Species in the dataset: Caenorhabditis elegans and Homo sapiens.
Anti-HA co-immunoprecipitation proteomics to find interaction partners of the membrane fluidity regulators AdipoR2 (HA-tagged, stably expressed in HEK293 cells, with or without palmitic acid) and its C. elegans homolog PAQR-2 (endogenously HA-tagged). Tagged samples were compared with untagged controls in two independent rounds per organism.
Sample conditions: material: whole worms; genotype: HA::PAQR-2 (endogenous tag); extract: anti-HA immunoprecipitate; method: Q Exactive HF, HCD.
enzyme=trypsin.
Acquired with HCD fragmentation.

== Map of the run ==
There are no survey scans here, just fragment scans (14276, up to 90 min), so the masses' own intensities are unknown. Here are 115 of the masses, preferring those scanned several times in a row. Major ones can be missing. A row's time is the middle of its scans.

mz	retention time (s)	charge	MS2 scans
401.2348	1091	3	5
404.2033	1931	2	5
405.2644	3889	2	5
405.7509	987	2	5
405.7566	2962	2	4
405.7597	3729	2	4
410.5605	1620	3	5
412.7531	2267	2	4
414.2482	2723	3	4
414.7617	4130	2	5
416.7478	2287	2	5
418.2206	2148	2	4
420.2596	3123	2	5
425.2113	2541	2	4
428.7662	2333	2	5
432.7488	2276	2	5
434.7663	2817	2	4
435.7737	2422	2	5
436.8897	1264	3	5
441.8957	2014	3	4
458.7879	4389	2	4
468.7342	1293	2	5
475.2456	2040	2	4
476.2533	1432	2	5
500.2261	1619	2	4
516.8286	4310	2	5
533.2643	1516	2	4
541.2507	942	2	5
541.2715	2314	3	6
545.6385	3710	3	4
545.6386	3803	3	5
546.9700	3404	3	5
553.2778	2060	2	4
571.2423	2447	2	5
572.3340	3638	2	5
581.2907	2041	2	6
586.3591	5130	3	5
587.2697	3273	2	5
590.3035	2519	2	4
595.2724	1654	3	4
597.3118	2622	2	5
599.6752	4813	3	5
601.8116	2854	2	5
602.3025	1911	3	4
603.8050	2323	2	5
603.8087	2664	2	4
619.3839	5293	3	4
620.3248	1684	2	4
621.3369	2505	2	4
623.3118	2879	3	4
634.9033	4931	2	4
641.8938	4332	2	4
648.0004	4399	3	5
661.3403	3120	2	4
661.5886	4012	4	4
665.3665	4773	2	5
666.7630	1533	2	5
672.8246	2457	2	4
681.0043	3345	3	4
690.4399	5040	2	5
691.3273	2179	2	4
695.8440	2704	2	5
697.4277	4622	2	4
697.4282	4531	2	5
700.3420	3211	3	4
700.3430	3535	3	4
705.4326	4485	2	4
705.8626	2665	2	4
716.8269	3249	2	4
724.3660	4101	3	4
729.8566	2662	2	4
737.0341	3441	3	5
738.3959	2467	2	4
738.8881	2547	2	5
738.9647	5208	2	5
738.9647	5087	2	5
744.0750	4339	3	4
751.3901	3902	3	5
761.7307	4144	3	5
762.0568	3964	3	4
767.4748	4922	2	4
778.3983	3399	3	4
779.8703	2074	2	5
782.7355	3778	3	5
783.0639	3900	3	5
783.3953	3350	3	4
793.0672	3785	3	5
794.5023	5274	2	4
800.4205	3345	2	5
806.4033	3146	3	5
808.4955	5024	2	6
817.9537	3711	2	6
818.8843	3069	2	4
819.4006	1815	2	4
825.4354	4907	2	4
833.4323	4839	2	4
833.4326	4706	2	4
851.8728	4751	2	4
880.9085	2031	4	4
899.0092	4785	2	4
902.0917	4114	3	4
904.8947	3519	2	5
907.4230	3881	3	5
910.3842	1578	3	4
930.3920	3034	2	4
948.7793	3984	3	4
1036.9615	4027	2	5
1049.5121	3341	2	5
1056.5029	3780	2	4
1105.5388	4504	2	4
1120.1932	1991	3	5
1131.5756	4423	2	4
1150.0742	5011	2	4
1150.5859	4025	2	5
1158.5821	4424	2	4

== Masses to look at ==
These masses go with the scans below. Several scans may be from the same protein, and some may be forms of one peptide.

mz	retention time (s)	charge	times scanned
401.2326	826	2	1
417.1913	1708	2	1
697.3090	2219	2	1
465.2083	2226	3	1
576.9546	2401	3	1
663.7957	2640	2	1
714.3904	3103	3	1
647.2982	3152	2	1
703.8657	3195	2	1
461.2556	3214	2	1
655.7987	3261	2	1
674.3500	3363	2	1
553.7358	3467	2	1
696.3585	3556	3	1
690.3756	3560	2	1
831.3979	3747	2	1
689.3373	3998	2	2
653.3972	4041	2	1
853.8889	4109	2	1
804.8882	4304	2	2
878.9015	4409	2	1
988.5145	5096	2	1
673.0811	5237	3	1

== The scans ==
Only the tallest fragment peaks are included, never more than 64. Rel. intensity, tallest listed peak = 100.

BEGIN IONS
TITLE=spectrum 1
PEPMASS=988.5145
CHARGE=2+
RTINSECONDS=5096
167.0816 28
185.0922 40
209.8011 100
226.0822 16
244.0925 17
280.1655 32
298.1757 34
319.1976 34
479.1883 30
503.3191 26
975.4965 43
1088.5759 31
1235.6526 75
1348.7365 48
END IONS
Annotation: 319.1976 -> y3 +ATK, 503.3191 -> y5 +AI, 975.4965 -> y9, 1088.5759 -> y10 +I, 1235.6526 -> y11 +F, 1348.7365 -> y12 +I, 244.0925 -> b2 +EN, 226.0822 -> b2-H2O, 167.0816 -> int. SP-H2O, 185.0922 -> int. SP, 280.1655 -> int. PSI-H2O, 298.1757 -> int. PSI
Best hit: ENSPSIIFIDEIDAIATK
Posterior probability: 90%
Competing matches: nothing close
From: Probable 26S proteasome regulatory subunit 6B (rpt-3, P46502, Caenorhabditis elegans)

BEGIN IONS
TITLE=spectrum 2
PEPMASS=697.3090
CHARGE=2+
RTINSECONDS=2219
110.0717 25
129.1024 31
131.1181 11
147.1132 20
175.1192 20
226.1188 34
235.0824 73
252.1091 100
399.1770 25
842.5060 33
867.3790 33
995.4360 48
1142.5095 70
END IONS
Annotation: 175.1192 -> y1 +R, 867.3790 -> y8, 995.4360 -> y9 +Q, 1142.5095 -> y10 +F, 252.1091 -> b2 +NH, 399.1770 -> b3 +F, 235.0824 -> b2-NH3, 110.0717 -> H immonium
Best hit: NHFQTSAGNC(mmts)LR
Posterior probability: 90%
Competing matches: nothing close
From: Small ribosomal subunit protein eS19 (rps-19, O18650, Caenorhabditis elegans)

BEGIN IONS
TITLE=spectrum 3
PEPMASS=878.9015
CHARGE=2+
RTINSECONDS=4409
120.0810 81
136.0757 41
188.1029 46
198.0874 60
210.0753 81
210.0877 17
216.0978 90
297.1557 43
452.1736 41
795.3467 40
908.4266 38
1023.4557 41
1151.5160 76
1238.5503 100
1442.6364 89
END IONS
Annotation: 452.1736 -> y3 +C(mmts)QR, 795.3467 -> y6 +TEI, 908.4266 -> y7 +L, 1023.4557 -> y8 +D, 1151.5160 -> y10 +GA, 1238.5503 -> y11 +S, 1442.6364 -> y13 +GF, 216.0978 -> b2 +NT, 198.0874 -> b2-H2O, 297.1557 -> b3-H2O, 188.1029 -> a2, 120.0810 -> F immonium
Best hit: NTVGFSGADLTEIC(mmts)QR
Posterior probability: 99%
Competing matches: nothing close
From: Transitional endoplasmic reticulum ATPase homolog 1 (cdc-48.1, P54811, Caenorhabditis elegans) (or a close relative)

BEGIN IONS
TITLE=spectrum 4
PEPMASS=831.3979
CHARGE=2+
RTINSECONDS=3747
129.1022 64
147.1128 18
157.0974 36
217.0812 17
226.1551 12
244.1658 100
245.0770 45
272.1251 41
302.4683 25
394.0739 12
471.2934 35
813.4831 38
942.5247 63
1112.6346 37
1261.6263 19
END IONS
Annotation: 147.1128 -> y1 +K, 244.1658 -> y2 +P, 471.2934 -> y5 +GGI, 813.4831 -> y9, 942.5247 -> y10 +E, 1112.6346 -> y12 +GI, 1261.6263 -> y13 +C(mmts), 157.0974 -> b2 +GV, 272.1251 -> b3 +D, 226.1551 -> y2-H2O, 129.1022 -> a2, 217.0812 -> int. ES, 245.0770 -> int. DE, 394.0739 -> int. DEC(mmts)
Best hit: GVDEC(mmts)GIESGVVGGIPK
Posterior probability: 99%
Competing matches: nothing close
From: Cathepsin B-like cysteine proteinase 6 (cpr-6, P43510, Caenorhabditis elegans)

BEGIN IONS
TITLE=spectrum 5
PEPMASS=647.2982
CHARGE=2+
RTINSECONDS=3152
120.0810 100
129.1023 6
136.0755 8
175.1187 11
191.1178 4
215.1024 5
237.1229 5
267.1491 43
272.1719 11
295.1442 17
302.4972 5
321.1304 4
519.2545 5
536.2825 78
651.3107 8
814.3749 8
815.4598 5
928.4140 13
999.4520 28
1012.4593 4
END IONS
Annotation: 175.1187 -> y1 +R, 536.2825 -> y4 +PYT, 651.3107 -> y5 +D, 814.3749 -> y6 +Y, 928.4140 -> y7 +N, 999.4520 -> y8 +A, 295.1442 -> b2 +FF, 519.2545 -> y4-NH3, 267.1491 -> a2, 120.0810 -> F immonium, 136.0755 -> Y immonium
Best hit: FFANYDPYTR
Posterior probability: 99%
Competing matches: nothing close
From: Mitochondrial cytochrome c oxidase subunit VIc/VIIs domain-containing protein (cox-6c, O76367, Caenorhabditis elegans)

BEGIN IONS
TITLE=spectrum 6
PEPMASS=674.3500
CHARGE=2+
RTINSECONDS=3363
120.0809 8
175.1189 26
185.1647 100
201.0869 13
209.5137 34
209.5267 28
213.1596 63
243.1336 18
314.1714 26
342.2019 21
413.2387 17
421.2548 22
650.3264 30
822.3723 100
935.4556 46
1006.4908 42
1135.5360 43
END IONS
Annotation: 175.1189 -> y1 +R, 421.2548 -> y3 +FV, 650.3264 -> y5 +ND, 822.3723 -> y7 +GD, 935.4556 -> y8 +L, 1006.4908 -> y9 +A, 1135.5360 -> y10 +E, 213.1596 -> b2 +VL, 342.2019 -> b3 +E, 413.2387 -> b4 +A, 185.1647 -> a2, 201.0869 -> int. EA, 243.1336 -> int. LE, 314.1714 -> int. LEA, 120.0809 -> F immonium
Best hit: VLEALGDNDFVR
Posterior probability: 99%
Competing matches: nothing close
From: Phosphoenolpyruvate carboxykinase [GTP] (pck-1, O44906, Caenorhabditis elegans)

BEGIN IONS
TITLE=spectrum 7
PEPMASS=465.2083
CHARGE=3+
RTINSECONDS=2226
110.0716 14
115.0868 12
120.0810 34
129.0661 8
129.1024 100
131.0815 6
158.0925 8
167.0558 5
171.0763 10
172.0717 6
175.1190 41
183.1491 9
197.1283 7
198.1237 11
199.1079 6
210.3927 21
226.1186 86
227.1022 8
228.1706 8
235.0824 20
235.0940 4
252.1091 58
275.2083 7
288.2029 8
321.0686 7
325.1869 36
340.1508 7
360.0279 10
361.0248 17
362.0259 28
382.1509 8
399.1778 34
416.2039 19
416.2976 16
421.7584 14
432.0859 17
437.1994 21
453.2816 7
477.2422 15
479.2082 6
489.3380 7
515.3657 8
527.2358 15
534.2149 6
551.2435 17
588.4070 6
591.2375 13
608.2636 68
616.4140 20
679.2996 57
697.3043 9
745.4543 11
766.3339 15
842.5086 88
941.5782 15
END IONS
The same neutral mass as scan 2, at another charge and at about the same time. The peaks in common include that scan's b2, b3 and y1.
Annotation: 175.1190 -> y1 +R, 288.2029 -> y2 +L, 437.1994 -> y3 +C(mmts), 551.2435 -> y4 +N, 608.2636 -> y5 +G, 679.2996 -> y6 +A, 340.1508 -> y6++, 766.3339 -> y7 +S, 252.1091 -> b2 +NH, 399.1778 -> b3 +F, 527.2358 -> b4 +Q, 479.2082 -> b9++, 158.0925 -> y1-NH3, 534.2149 -> y4-NH3, 591.2375 -> y5-NH3, 235.0824 -> b2-NH3, 382.1509 -> b3-NH3, 697.3043 -> b6-H2O, 129.0661 -> int. AG, 172.0717 -> int. GN, 321.0686 -> int. GNC(mmts), 110.0716 -> H immonium, 120.0810 -> F immonium
Best hit: NHFQTSAGNC(mmts)LR
Posterior probability: 99%
Competing matches: nothing close
From: Small ribosomal subunit protein eS19 (rps-19, O18650, Caenorhabditis elegans)

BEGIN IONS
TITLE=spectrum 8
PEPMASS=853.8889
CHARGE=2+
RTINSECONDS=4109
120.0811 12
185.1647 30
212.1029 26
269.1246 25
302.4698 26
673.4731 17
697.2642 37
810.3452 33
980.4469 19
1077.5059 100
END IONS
Annotation: 697.2642 -> y6, 810.3452 -> y7 +I, 980.4469 -> y9 +GI, 1077.5059 -> y10 +P, 185.1647 -> a2, 212.1029 -> int. PN, 269.1246 -> int. GPN
Best hit: LVGPNC(mmts)PGIISADQC(mmts)K
Posterior probability: 90%
Competing matches: nothing close
From: Succinate--CoA ligase [ADP/GDP-forming] subunit alpha, mitochondrial (sucl-1, P53596, Caenorhabditis elegans)

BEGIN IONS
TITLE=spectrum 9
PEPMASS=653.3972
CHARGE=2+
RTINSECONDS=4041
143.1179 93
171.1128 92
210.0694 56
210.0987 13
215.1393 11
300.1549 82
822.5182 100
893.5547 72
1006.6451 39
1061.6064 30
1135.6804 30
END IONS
Annotation: 822.5182 -> y8, 893.5547 -> y9 +A, 1006.6451 -> y10 +I, 1135.6804 -> y11 +E, 171.1128 -> b2 +AV, 300.1549 -> b3 +E, 1061.6064 -> b11, 143.1179 -> a2
Best hit: AVEIAPRPVAGLL
Posterior probability: 90%
Competing matches: nothing close
From: Large ribosomal subunit protein eL13 (rpl-13, P91128, Caenorhabditis elegans)

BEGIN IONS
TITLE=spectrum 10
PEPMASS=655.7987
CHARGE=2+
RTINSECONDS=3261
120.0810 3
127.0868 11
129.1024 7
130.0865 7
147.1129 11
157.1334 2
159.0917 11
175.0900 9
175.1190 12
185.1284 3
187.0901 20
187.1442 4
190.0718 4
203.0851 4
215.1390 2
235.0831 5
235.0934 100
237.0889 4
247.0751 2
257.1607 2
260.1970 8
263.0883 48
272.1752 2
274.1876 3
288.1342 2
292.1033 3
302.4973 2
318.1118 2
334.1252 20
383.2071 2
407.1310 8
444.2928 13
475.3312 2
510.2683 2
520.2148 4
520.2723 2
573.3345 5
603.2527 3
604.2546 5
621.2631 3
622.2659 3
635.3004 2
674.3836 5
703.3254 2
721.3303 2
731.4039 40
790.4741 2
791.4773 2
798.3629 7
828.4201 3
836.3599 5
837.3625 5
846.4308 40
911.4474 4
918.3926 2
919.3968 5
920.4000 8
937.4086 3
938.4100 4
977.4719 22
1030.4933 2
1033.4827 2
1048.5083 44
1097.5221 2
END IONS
Annotation: 175.1190 -> y1 +R, 274.1876 -> y2 +V, 444.2928 -> y4 +GL, 573.3345 -> y5 +E, 674.3836 -> y6 +T, 731.4039 -> y7 +G, 846.4308 -> y8 +D, 977.4719 -> y9 +M, 1048.5083 -> y10 +A, 263.0883 -> b2 +C(mmts)I, 334.1252 -> b3 +A, 257.1607 -> y2-NH3, 828.4201 -> y8-H2O, 1030.4933 -> y10-H2O, 235.0934 -> a2, 157.1334 -> int. IA-CO, 175.0900 -> int. AM-CO, 185.1284 -> int. IA, 203.0851 -> int. AM, 247.0751 -> int. MD, 318.1118 -> int. AMD
Best hit: C(mmts)IAMDGTEGLVR
Posterior probability: 99%
Competing matches: nothing close
From: ATP synthase subunit beta, mitochondrial (atp-2, P46561, Caenorhabditis elegans)

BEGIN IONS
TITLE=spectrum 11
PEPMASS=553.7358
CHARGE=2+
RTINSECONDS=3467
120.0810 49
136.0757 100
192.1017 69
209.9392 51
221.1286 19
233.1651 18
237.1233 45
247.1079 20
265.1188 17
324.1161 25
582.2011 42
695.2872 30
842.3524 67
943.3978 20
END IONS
Annotation: 324.1161 -> y2 +C(mmts)R, 582.2011 -> y4 +EE, 695.2872 -> y5 +I, 842.3524 -> y6 +F, 943.3978 -> y7 +T, 265.1188 -> b2 +YT, 247.1079 -> b2-H2O, 237.1233 -> a2, 120.0810 -> F immonium, 136.0757 -> Y immonium
Best hit: YTFIEEC(mmts)R
Posterior probability: 99%
Competing matches: nothing close
From: T-complex protein 1 subunit zeta (cct-6, P46550, Caenorhabditis elegans)

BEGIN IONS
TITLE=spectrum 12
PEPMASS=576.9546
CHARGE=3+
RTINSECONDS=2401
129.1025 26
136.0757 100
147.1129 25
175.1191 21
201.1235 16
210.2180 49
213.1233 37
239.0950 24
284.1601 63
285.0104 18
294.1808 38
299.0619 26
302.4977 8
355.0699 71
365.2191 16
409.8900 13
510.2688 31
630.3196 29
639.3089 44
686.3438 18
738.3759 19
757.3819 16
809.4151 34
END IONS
Annotation: 175.1191 -> y1 +R, 510.2688 -> y4 +ATY, 639.3089 -> y5 +E, 738.3759 -> y6 +V, 809.4151 -> y7 +A, 686.3438 -> b6, 757.3819 -> b7 +A, 213.1233 -> b2-NH3, 136.0757 -> Y immonium
Best hit: KTDINNAYAVEATYR
Posterior probability: 99%
Competing matches: nothing close
From: DUF19 domain-containing protein (nspg-9, O17954, Caenorhabditis elegans)

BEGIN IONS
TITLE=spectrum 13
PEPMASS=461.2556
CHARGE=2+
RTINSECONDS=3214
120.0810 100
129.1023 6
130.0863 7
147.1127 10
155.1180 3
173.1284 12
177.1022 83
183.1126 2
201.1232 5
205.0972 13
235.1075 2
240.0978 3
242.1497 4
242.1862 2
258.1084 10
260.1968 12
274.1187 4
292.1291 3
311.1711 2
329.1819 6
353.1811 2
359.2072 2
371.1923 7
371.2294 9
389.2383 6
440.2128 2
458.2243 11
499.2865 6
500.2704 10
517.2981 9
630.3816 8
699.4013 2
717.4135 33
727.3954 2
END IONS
Annotation: 147.1127 -> y1 +K, 260.1968 -> y2 +L, 389.2383 -> y3 +E, 517.2981 -> y4 +Q, 630.3816 -> y5 +L, 717.4135 -> y6 +S, 359.2072 -> y6++, 205.0972 -> b2 +GF, 292.1291 -> b3 +S, 129.1023 -> y1-H2O, 130.0863 -> y1-NH3, 242.1862 -> y2-H2O, 371.2294 -> y3-H2O, 499.2865 -> y4-H2O, 500.2704 -> y4-NH3, 699.4013 -> y6-H2O, 274.1187 -> b3-H2O, 177.1022 -> a2, 173.1284 -> int. SL-CO, 183.1126 -> int. SL-H2O, 201.1232 -> int. SL, 235.1075 -> int. FS, 240.0978 -> int. QE-H2O, 242.1497 -> int. LQ, 258.1084 -> int. QE, 311.1711 -> int. SLQ-H2O, 329.1819 -> int. SLQ, 353.1811 -> int. LQE-H2O, 371.1923 -> int. LQE, 458.2243 -> int. SLQE, 120.0810 -> F immonium
Best hit: GFSLQELK
Posterior probability: 99%
Competing matches: nothing close
From: Large ribosomal subunit protein eL13 (rpl-13, P91128, Caenorhabditis elegans)

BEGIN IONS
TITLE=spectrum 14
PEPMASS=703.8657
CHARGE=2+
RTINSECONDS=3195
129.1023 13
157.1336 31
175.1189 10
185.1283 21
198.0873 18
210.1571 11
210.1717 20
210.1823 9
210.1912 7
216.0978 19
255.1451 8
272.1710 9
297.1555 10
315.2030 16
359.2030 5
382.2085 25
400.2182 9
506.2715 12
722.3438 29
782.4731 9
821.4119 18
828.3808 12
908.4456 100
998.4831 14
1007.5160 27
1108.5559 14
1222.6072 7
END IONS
Annotation: 175.1189 -> y1 +R, 272.1710 -> y2 +P, 359.2030 -> y3 +S, 506.2715 -> y4 +F, 722.3438 -> y6 +SE, 821.4119 -> y7 +V, 908.4456 -> y8 +S, 1007.5160 -> y9 +V, 1108.5559 -> y10 +T, 1222.6072 -> y11 +N, 185.1283 -> b2 +AL, 400.2182 -> b4 +NT, 255.1451 -> y2-NH3, 382.2085 -> b4-H2O, 157.1336 -> a2, 198.0873 -> int. NT-H2O, 216.0978 -> int. NT
Best hit: ALNTVSVSEFSPR
Posterior probability: 99%
Competing matches: nothing close
From: Complex I-B14.7 (nduf-11, Q17512, Caenorhabditis elegans)
Looks chimeric with: RLDGEQEIGVETPIGTVPAK (3+, m/z 703.71): 315.2030 -> y3, 782.4731 -> y8, 828.3808 -> b7, 998.4831 -> b9

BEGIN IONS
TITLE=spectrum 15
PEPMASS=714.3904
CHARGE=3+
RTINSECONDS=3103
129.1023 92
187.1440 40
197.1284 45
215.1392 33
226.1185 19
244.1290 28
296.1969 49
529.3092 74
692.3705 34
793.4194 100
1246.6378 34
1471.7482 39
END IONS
Annotation: 529.3092 -> y5, 692.3705 -> y6 +Y, 793.4194 -> y7 +T, 1246.6378 -> y11, 1471.7482 -> y14 +PGA, 215.1392 -> b2 +IT, 197.1284 -> b2-H2O, 296.1969 -> b3-H2O, 187.1440 -> a2, 226.1185 -> int. PGA, 244.1290 -> int. DK
Best hit: ITVIDKPGAPENITYPAVSR
Posterior probability: 90%
Competing matches: nothing close
From: Twitchin (unc-22, Q23551, Caenorhabditis elegans)

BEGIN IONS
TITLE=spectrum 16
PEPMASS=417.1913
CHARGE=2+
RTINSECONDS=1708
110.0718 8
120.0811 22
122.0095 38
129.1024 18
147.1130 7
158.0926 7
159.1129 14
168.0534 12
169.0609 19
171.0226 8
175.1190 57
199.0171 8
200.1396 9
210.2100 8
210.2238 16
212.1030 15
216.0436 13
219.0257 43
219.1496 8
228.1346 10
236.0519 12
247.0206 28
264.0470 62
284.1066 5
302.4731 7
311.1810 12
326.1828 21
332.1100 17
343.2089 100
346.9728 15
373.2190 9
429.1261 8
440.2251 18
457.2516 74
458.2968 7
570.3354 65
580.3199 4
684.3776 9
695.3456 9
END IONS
Annotation: 175.1190 -> y1 +R, 343.2089 -> y3 +PA, 457.2516 -> y4 +N, 570.3354 -> y5 +I, 684.3776 -> y6 +N, 264.0470 -> b2 +C(mmts)N, 158.0926 -> y1-NH3, 326.1828 -> y3-NH3, 440.2251 -> y4-NH3, 247.0206 -> b2-NH3, 122.0095 -> a1, 236.0519 -> a2, 200.1396 -> int. NI-CO, 212.1030 -> int. NP, 228.1346 -> int. NI
Best hit: C(mmts)NINPAR
Posterior probability: 99%
Competing matches: nothing close
From: Large ribosomal subunit protein uL13 (rpl-13A, Q27389, Caenorhabditis elegans)

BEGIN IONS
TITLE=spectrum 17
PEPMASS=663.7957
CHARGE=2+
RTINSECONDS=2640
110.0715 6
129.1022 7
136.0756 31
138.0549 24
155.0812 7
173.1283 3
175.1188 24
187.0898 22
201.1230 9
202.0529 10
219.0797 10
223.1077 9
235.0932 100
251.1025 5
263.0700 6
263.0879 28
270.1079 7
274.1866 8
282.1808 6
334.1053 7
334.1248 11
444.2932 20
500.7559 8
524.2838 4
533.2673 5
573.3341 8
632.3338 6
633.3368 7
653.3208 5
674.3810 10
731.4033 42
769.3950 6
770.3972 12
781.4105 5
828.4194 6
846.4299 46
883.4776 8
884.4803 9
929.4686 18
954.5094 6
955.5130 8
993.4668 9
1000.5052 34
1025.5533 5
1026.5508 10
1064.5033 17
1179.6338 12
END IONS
Compared with scan 10, the neutral mass is about 15.99 Da heavier. The peaks in common include scan 10's b3, y1, y2, y4, y5, y6, y7 and y8. Moved by the same mass: that scan's y9 to 993.4668, y10 to 1064.5033.
Annotation: 175.1188 -> y1 +R, 274.1866 -> y2 +V, 444.2932 -> y4 +GL, 573.3341 -> y5 +E, 674.3810 -> y6 +T, 731.4033 -> y7 +G, 846.4299 -> y8 +D, 993.4668 -> y9 +M(ox), 1064.5033 -> y10 +A, 263.0879 -> b2 +C(mmts)I, 334.1248 -> b3 +A, 828.4194 -> y8-H2O, 929.4686 -> y9-CH4SO, 1000.5052 -> y10-CH4SO, 235.0932 -> a2, 219.0797 -> int. AM(ox), 263.0700 -> int. M(ox)D, 334.1053 -> int. AM(ox)D
Best hit: C(mmts)IAM(ox)DGTEGLVR
Posterior probability: 99%
Competing matches: nothing close
From: ATP synthase subunit beta, mitochondrial (atp-2, P46561, Caenorhabditis elegans)

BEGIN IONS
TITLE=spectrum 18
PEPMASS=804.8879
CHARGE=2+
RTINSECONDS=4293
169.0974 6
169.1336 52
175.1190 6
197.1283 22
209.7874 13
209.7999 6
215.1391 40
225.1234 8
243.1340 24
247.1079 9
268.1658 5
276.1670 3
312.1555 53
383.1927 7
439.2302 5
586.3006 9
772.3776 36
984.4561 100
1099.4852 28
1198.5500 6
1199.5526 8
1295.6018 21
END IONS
Annotation: 175.1190 -> y1 +R, 276.1670 -> y2 +T, 439.2302 -> y3 +Y, 586.3006 -> y4 +F, 772.3776 -> y5 +W, 984.4561 -> y7 +PD, 1099.4852 -> y8 +D, 1198.5500 -> y9 +V, 1295.6018 -> y10 +P, 243.1340 -> b2 +EL, 225.1234 -> b2-H2O, 215.1391 -> a2, 169.0974 -> int. AP, 169.1336 -> int. PV-CO, 197.1283 -> int. PV, 268.1658 -> int. APV, 312.1555 -> int. PVD, 383.1927 -> int. APVD, 1199.5526 -> y9 13C
Best hit: ELAPVDPDWFYTR
Posterior probability: 99%
Competing matches: nothing close
From: Small ribosomal subunit protein eS19 (rps-19, O18650, Caenorhabditis elegans)

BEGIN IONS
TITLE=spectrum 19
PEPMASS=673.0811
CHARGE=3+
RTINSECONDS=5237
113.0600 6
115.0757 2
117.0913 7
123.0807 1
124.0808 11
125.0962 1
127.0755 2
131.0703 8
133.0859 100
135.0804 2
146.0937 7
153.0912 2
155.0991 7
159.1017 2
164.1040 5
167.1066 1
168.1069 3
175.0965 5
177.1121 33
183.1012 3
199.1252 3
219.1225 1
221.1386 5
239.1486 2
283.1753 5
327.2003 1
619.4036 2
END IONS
Annotation: none made
Best hit: no peptide assigned

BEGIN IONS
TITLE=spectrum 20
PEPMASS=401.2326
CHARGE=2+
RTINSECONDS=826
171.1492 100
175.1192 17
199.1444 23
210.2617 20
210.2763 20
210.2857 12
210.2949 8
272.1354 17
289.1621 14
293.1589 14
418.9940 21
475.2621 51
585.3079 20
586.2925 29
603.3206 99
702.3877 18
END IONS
Annotation: 175.1192 -> y1 +R, 289.1621 -> y2 +N, 475.2621 -> y4 +SV, 603.3206 -> y5 +Q, 702.3877 -> y6 +V, 199.1444 -> b2 +VV, 272.1354 -> y2-NH3, 585.3079 -> y5-H2O, 586.2925 -> y5-NH3, 293.1589 -> y5-H2O++, 171.1492 -> a2
Best hit: VVQSVNR
Posterior probability: 99%
Competing matches: nothing close
From: Large ribosomal subunit protein uL2 (rpl-8, Q9XVF7, Caenorhabditis elegans)

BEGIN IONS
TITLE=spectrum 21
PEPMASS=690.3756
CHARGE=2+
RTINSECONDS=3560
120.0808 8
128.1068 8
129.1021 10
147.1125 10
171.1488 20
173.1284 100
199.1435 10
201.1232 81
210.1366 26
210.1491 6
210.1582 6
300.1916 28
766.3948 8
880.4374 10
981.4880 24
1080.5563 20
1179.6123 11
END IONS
Annotation: 147.1125 -> y1 +K, 766.3948 -> y6, 880.4374 -> y7 +N, 981.4880 -> y8 +T, 1080.5563 -> y9 +V, 201.1232 -> b2 +SI, 300.1916 -> b3 +V, 129.1021 -> y1-H2O, 173.1284 -> a2, 171.1488 -> int. VV-CO, 199.1435 -> int. VV, 120.0808 -> F immonium
Best hit: SIVVTNFEETIK
Posterior probability: 99%
Competing matches: nothing close
From: 4-hydroxyphenylpyruvate dioxygenase (hpd-1, Q22633, Caenorhabditis elegans)

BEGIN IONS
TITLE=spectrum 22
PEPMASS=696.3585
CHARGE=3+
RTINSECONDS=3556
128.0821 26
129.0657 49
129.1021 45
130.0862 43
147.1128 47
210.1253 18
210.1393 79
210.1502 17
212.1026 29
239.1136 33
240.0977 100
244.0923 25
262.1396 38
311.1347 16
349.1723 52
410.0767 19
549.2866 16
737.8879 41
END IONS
Annotation: 147.1128 -> y1 +K, 262.1396 -> y2 +D, 349.1723 -> y3 +S, 549.2866 -> y5 +SL, 737.8879 -> y13++, 129.1021 -> y1-H2O, 130.0862 -> y1-NH3, 239.1136 -> b2-H2O, 240.0977 -> b2-NH3, 311.1347 -> b3-NH3, 244.0923 -> int. ADG
Best hit: QQADGLIIDRVEAESLSDK
Posterior probability: 90%
Competing matches: nothing close
From: PDZ domain-containing protein (CELE_ZK1321.4, G5EDL9, Caenorhabditis elegans)

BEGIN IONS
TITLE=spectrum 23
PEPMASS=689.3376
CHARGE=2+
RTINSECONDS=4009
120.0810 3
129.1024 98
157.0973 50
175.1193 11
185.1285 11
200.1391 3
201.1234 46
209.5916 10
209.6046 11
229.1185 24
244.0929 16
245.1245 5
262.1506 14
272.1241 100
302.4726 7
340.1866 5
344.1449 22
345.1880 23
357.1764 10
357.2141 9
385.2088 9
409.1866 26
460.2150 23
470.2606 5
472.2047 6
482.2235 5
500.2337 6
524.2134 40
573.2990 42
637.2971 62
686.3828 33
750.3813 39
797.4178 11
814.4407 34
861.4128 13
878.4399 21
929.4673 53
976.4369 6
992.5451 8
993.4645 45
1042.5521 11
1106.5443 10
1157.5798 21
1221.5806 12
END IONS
Annotation: 175.1193 -> y1 +R, 262.1506 -> y2 +S, 409.1866 -> y3 +M(ox), 524.2134 -> y4 +D, 637.2971 -> y5 +L, 750.3813 -> y6 +L, 878.4399 -> y7 +Q, 993.4645 -> y8 +D, 1106.5443 -> y9 +L, 1221.5806 -> y10 +D, 157.0973 -> b2 +GV, 272.1241 -> b3 +D, 385.2088 -> b4 +L, 500.2337 -> b5 +D, 245.1245 -> y2-NH3, 345.1880 -> y3-CH4SO, 460.2150 -> y4-CH4SO, 573.2990 -> y5-CH4SO, 686.3828 -> y6-CH4SO, 814.4407 -> y7-CH4SO, 861.4128 -> y7-NH3, 929.4673 -> y8-CH4SO, 976.4369 -> y8-NH3, 1042.5521 -> y9-CH4SO, 1157.5798 -> y10-CH4SO, 482.2235 -> b5-H2O, 129.1024 -> a2, 357.2141 -> a4, 201.1234 -> int. DL-CO, 229.1185 -> int. DL, 244.0929 -> int. DQ, 344.1449 -> int. DLD, 357.1764 -> int. LDQ, 470.2606 -> int. LDQL, 472.2047 -> int. DLDQ
Best hit: GVDLDQLLDM(ox)SR
Posterior probability: 99%
Competing matches: nothing close
From: Small ribosomal subunit protein uS19 (rps-15, Q9XVP0, Caenorhabditis elegans)

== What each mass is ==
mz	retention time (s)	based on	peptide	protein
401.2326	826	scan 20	VVQSVNR	rpl-8
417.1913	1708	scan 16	C(mmts)NINPAR	rpl-13A
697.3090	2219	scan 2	NHFQTSAGNC(mmts)LR	rps-19
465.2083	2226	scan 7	NHFQTSAGNC(mmts)LR	rps-19
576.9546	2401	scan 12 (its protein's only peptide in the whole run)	KTDINNAYAVEATYR	nspg-9 (rests on one peptide)
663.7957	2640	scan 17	C(mmts)IAM(ox)DGTEGLVR	atp-2
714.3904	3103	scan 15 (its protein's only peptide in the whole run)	ITVIDKPGAPENITYPAVSR	unc-22 (rests on one peptide)
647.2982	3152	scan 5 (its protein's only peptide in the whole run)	FFANYDPYTR	cox-6c (rests on one peptide)
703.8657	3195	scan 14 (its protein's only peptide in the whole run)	ALNTVSVSEFSPR	nduf-11 (rests on one peptide)
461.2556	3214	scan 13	GFSLQELK	rpl-13
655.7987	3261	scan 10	C(mmts)IAMDGTEGLVR	atp-2
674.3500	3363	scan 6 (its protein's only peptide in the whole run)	VLEALGDNDFVR	pck-1 (rests on one peptide)
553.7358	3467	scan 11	YTFIEEC(mmts)R	cct-6
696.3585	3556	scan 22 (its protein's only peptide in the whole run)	QQADGLIIDRVEAESLSDK	PDZ domain-containing protein (G5EDL9) (rests on one peptide)
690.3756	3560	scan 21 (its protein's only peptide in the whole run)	SIVVTNFEETIK	hpd-1 (rests on one peptide)
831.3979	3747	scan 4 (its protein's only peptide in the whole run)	GVDEC(mmts)GIESGVVGGIPK	cpr-6 (rests on one peptide)
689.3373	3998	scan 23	GVDLDQLLDM(ox)SR	rps-15
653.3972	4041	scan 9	AVEIAPRPVAGLL	rpl-13
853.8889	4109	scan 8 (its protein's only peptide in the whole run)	LVGPNC(mmts)PGIISADQC(mmts)K	sucl-1 (rests on one peptide)
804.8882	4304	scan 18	ELAPVDPDWFYTR	rps-19
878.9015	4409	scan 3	NTVGFSGADLTEIC(mmts)QR	cdc-48.1 (or a close relative)
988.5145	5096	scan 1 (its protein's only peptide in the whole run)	ENSPSIIFIDEIDAIATK	rpt-3 (rests on one peptide)
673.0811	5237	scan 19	unassigned	-

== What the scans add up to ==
- Scans 2, 7 and 18: 2 peptides of Small ribosomal subunit protein eS19 (rps-19, O18650, Caenorhabditis elegans). These scans cover residues 45-57 and 90-101 of its 146 residues.
- Scans 9 and 13: 2 peptides of Large ribosomal subunit protein eL13 (rpl-13, P91128, Caenorhabditis elegans). These scans cover residues 43-55 and 75-82 of its 207 residues.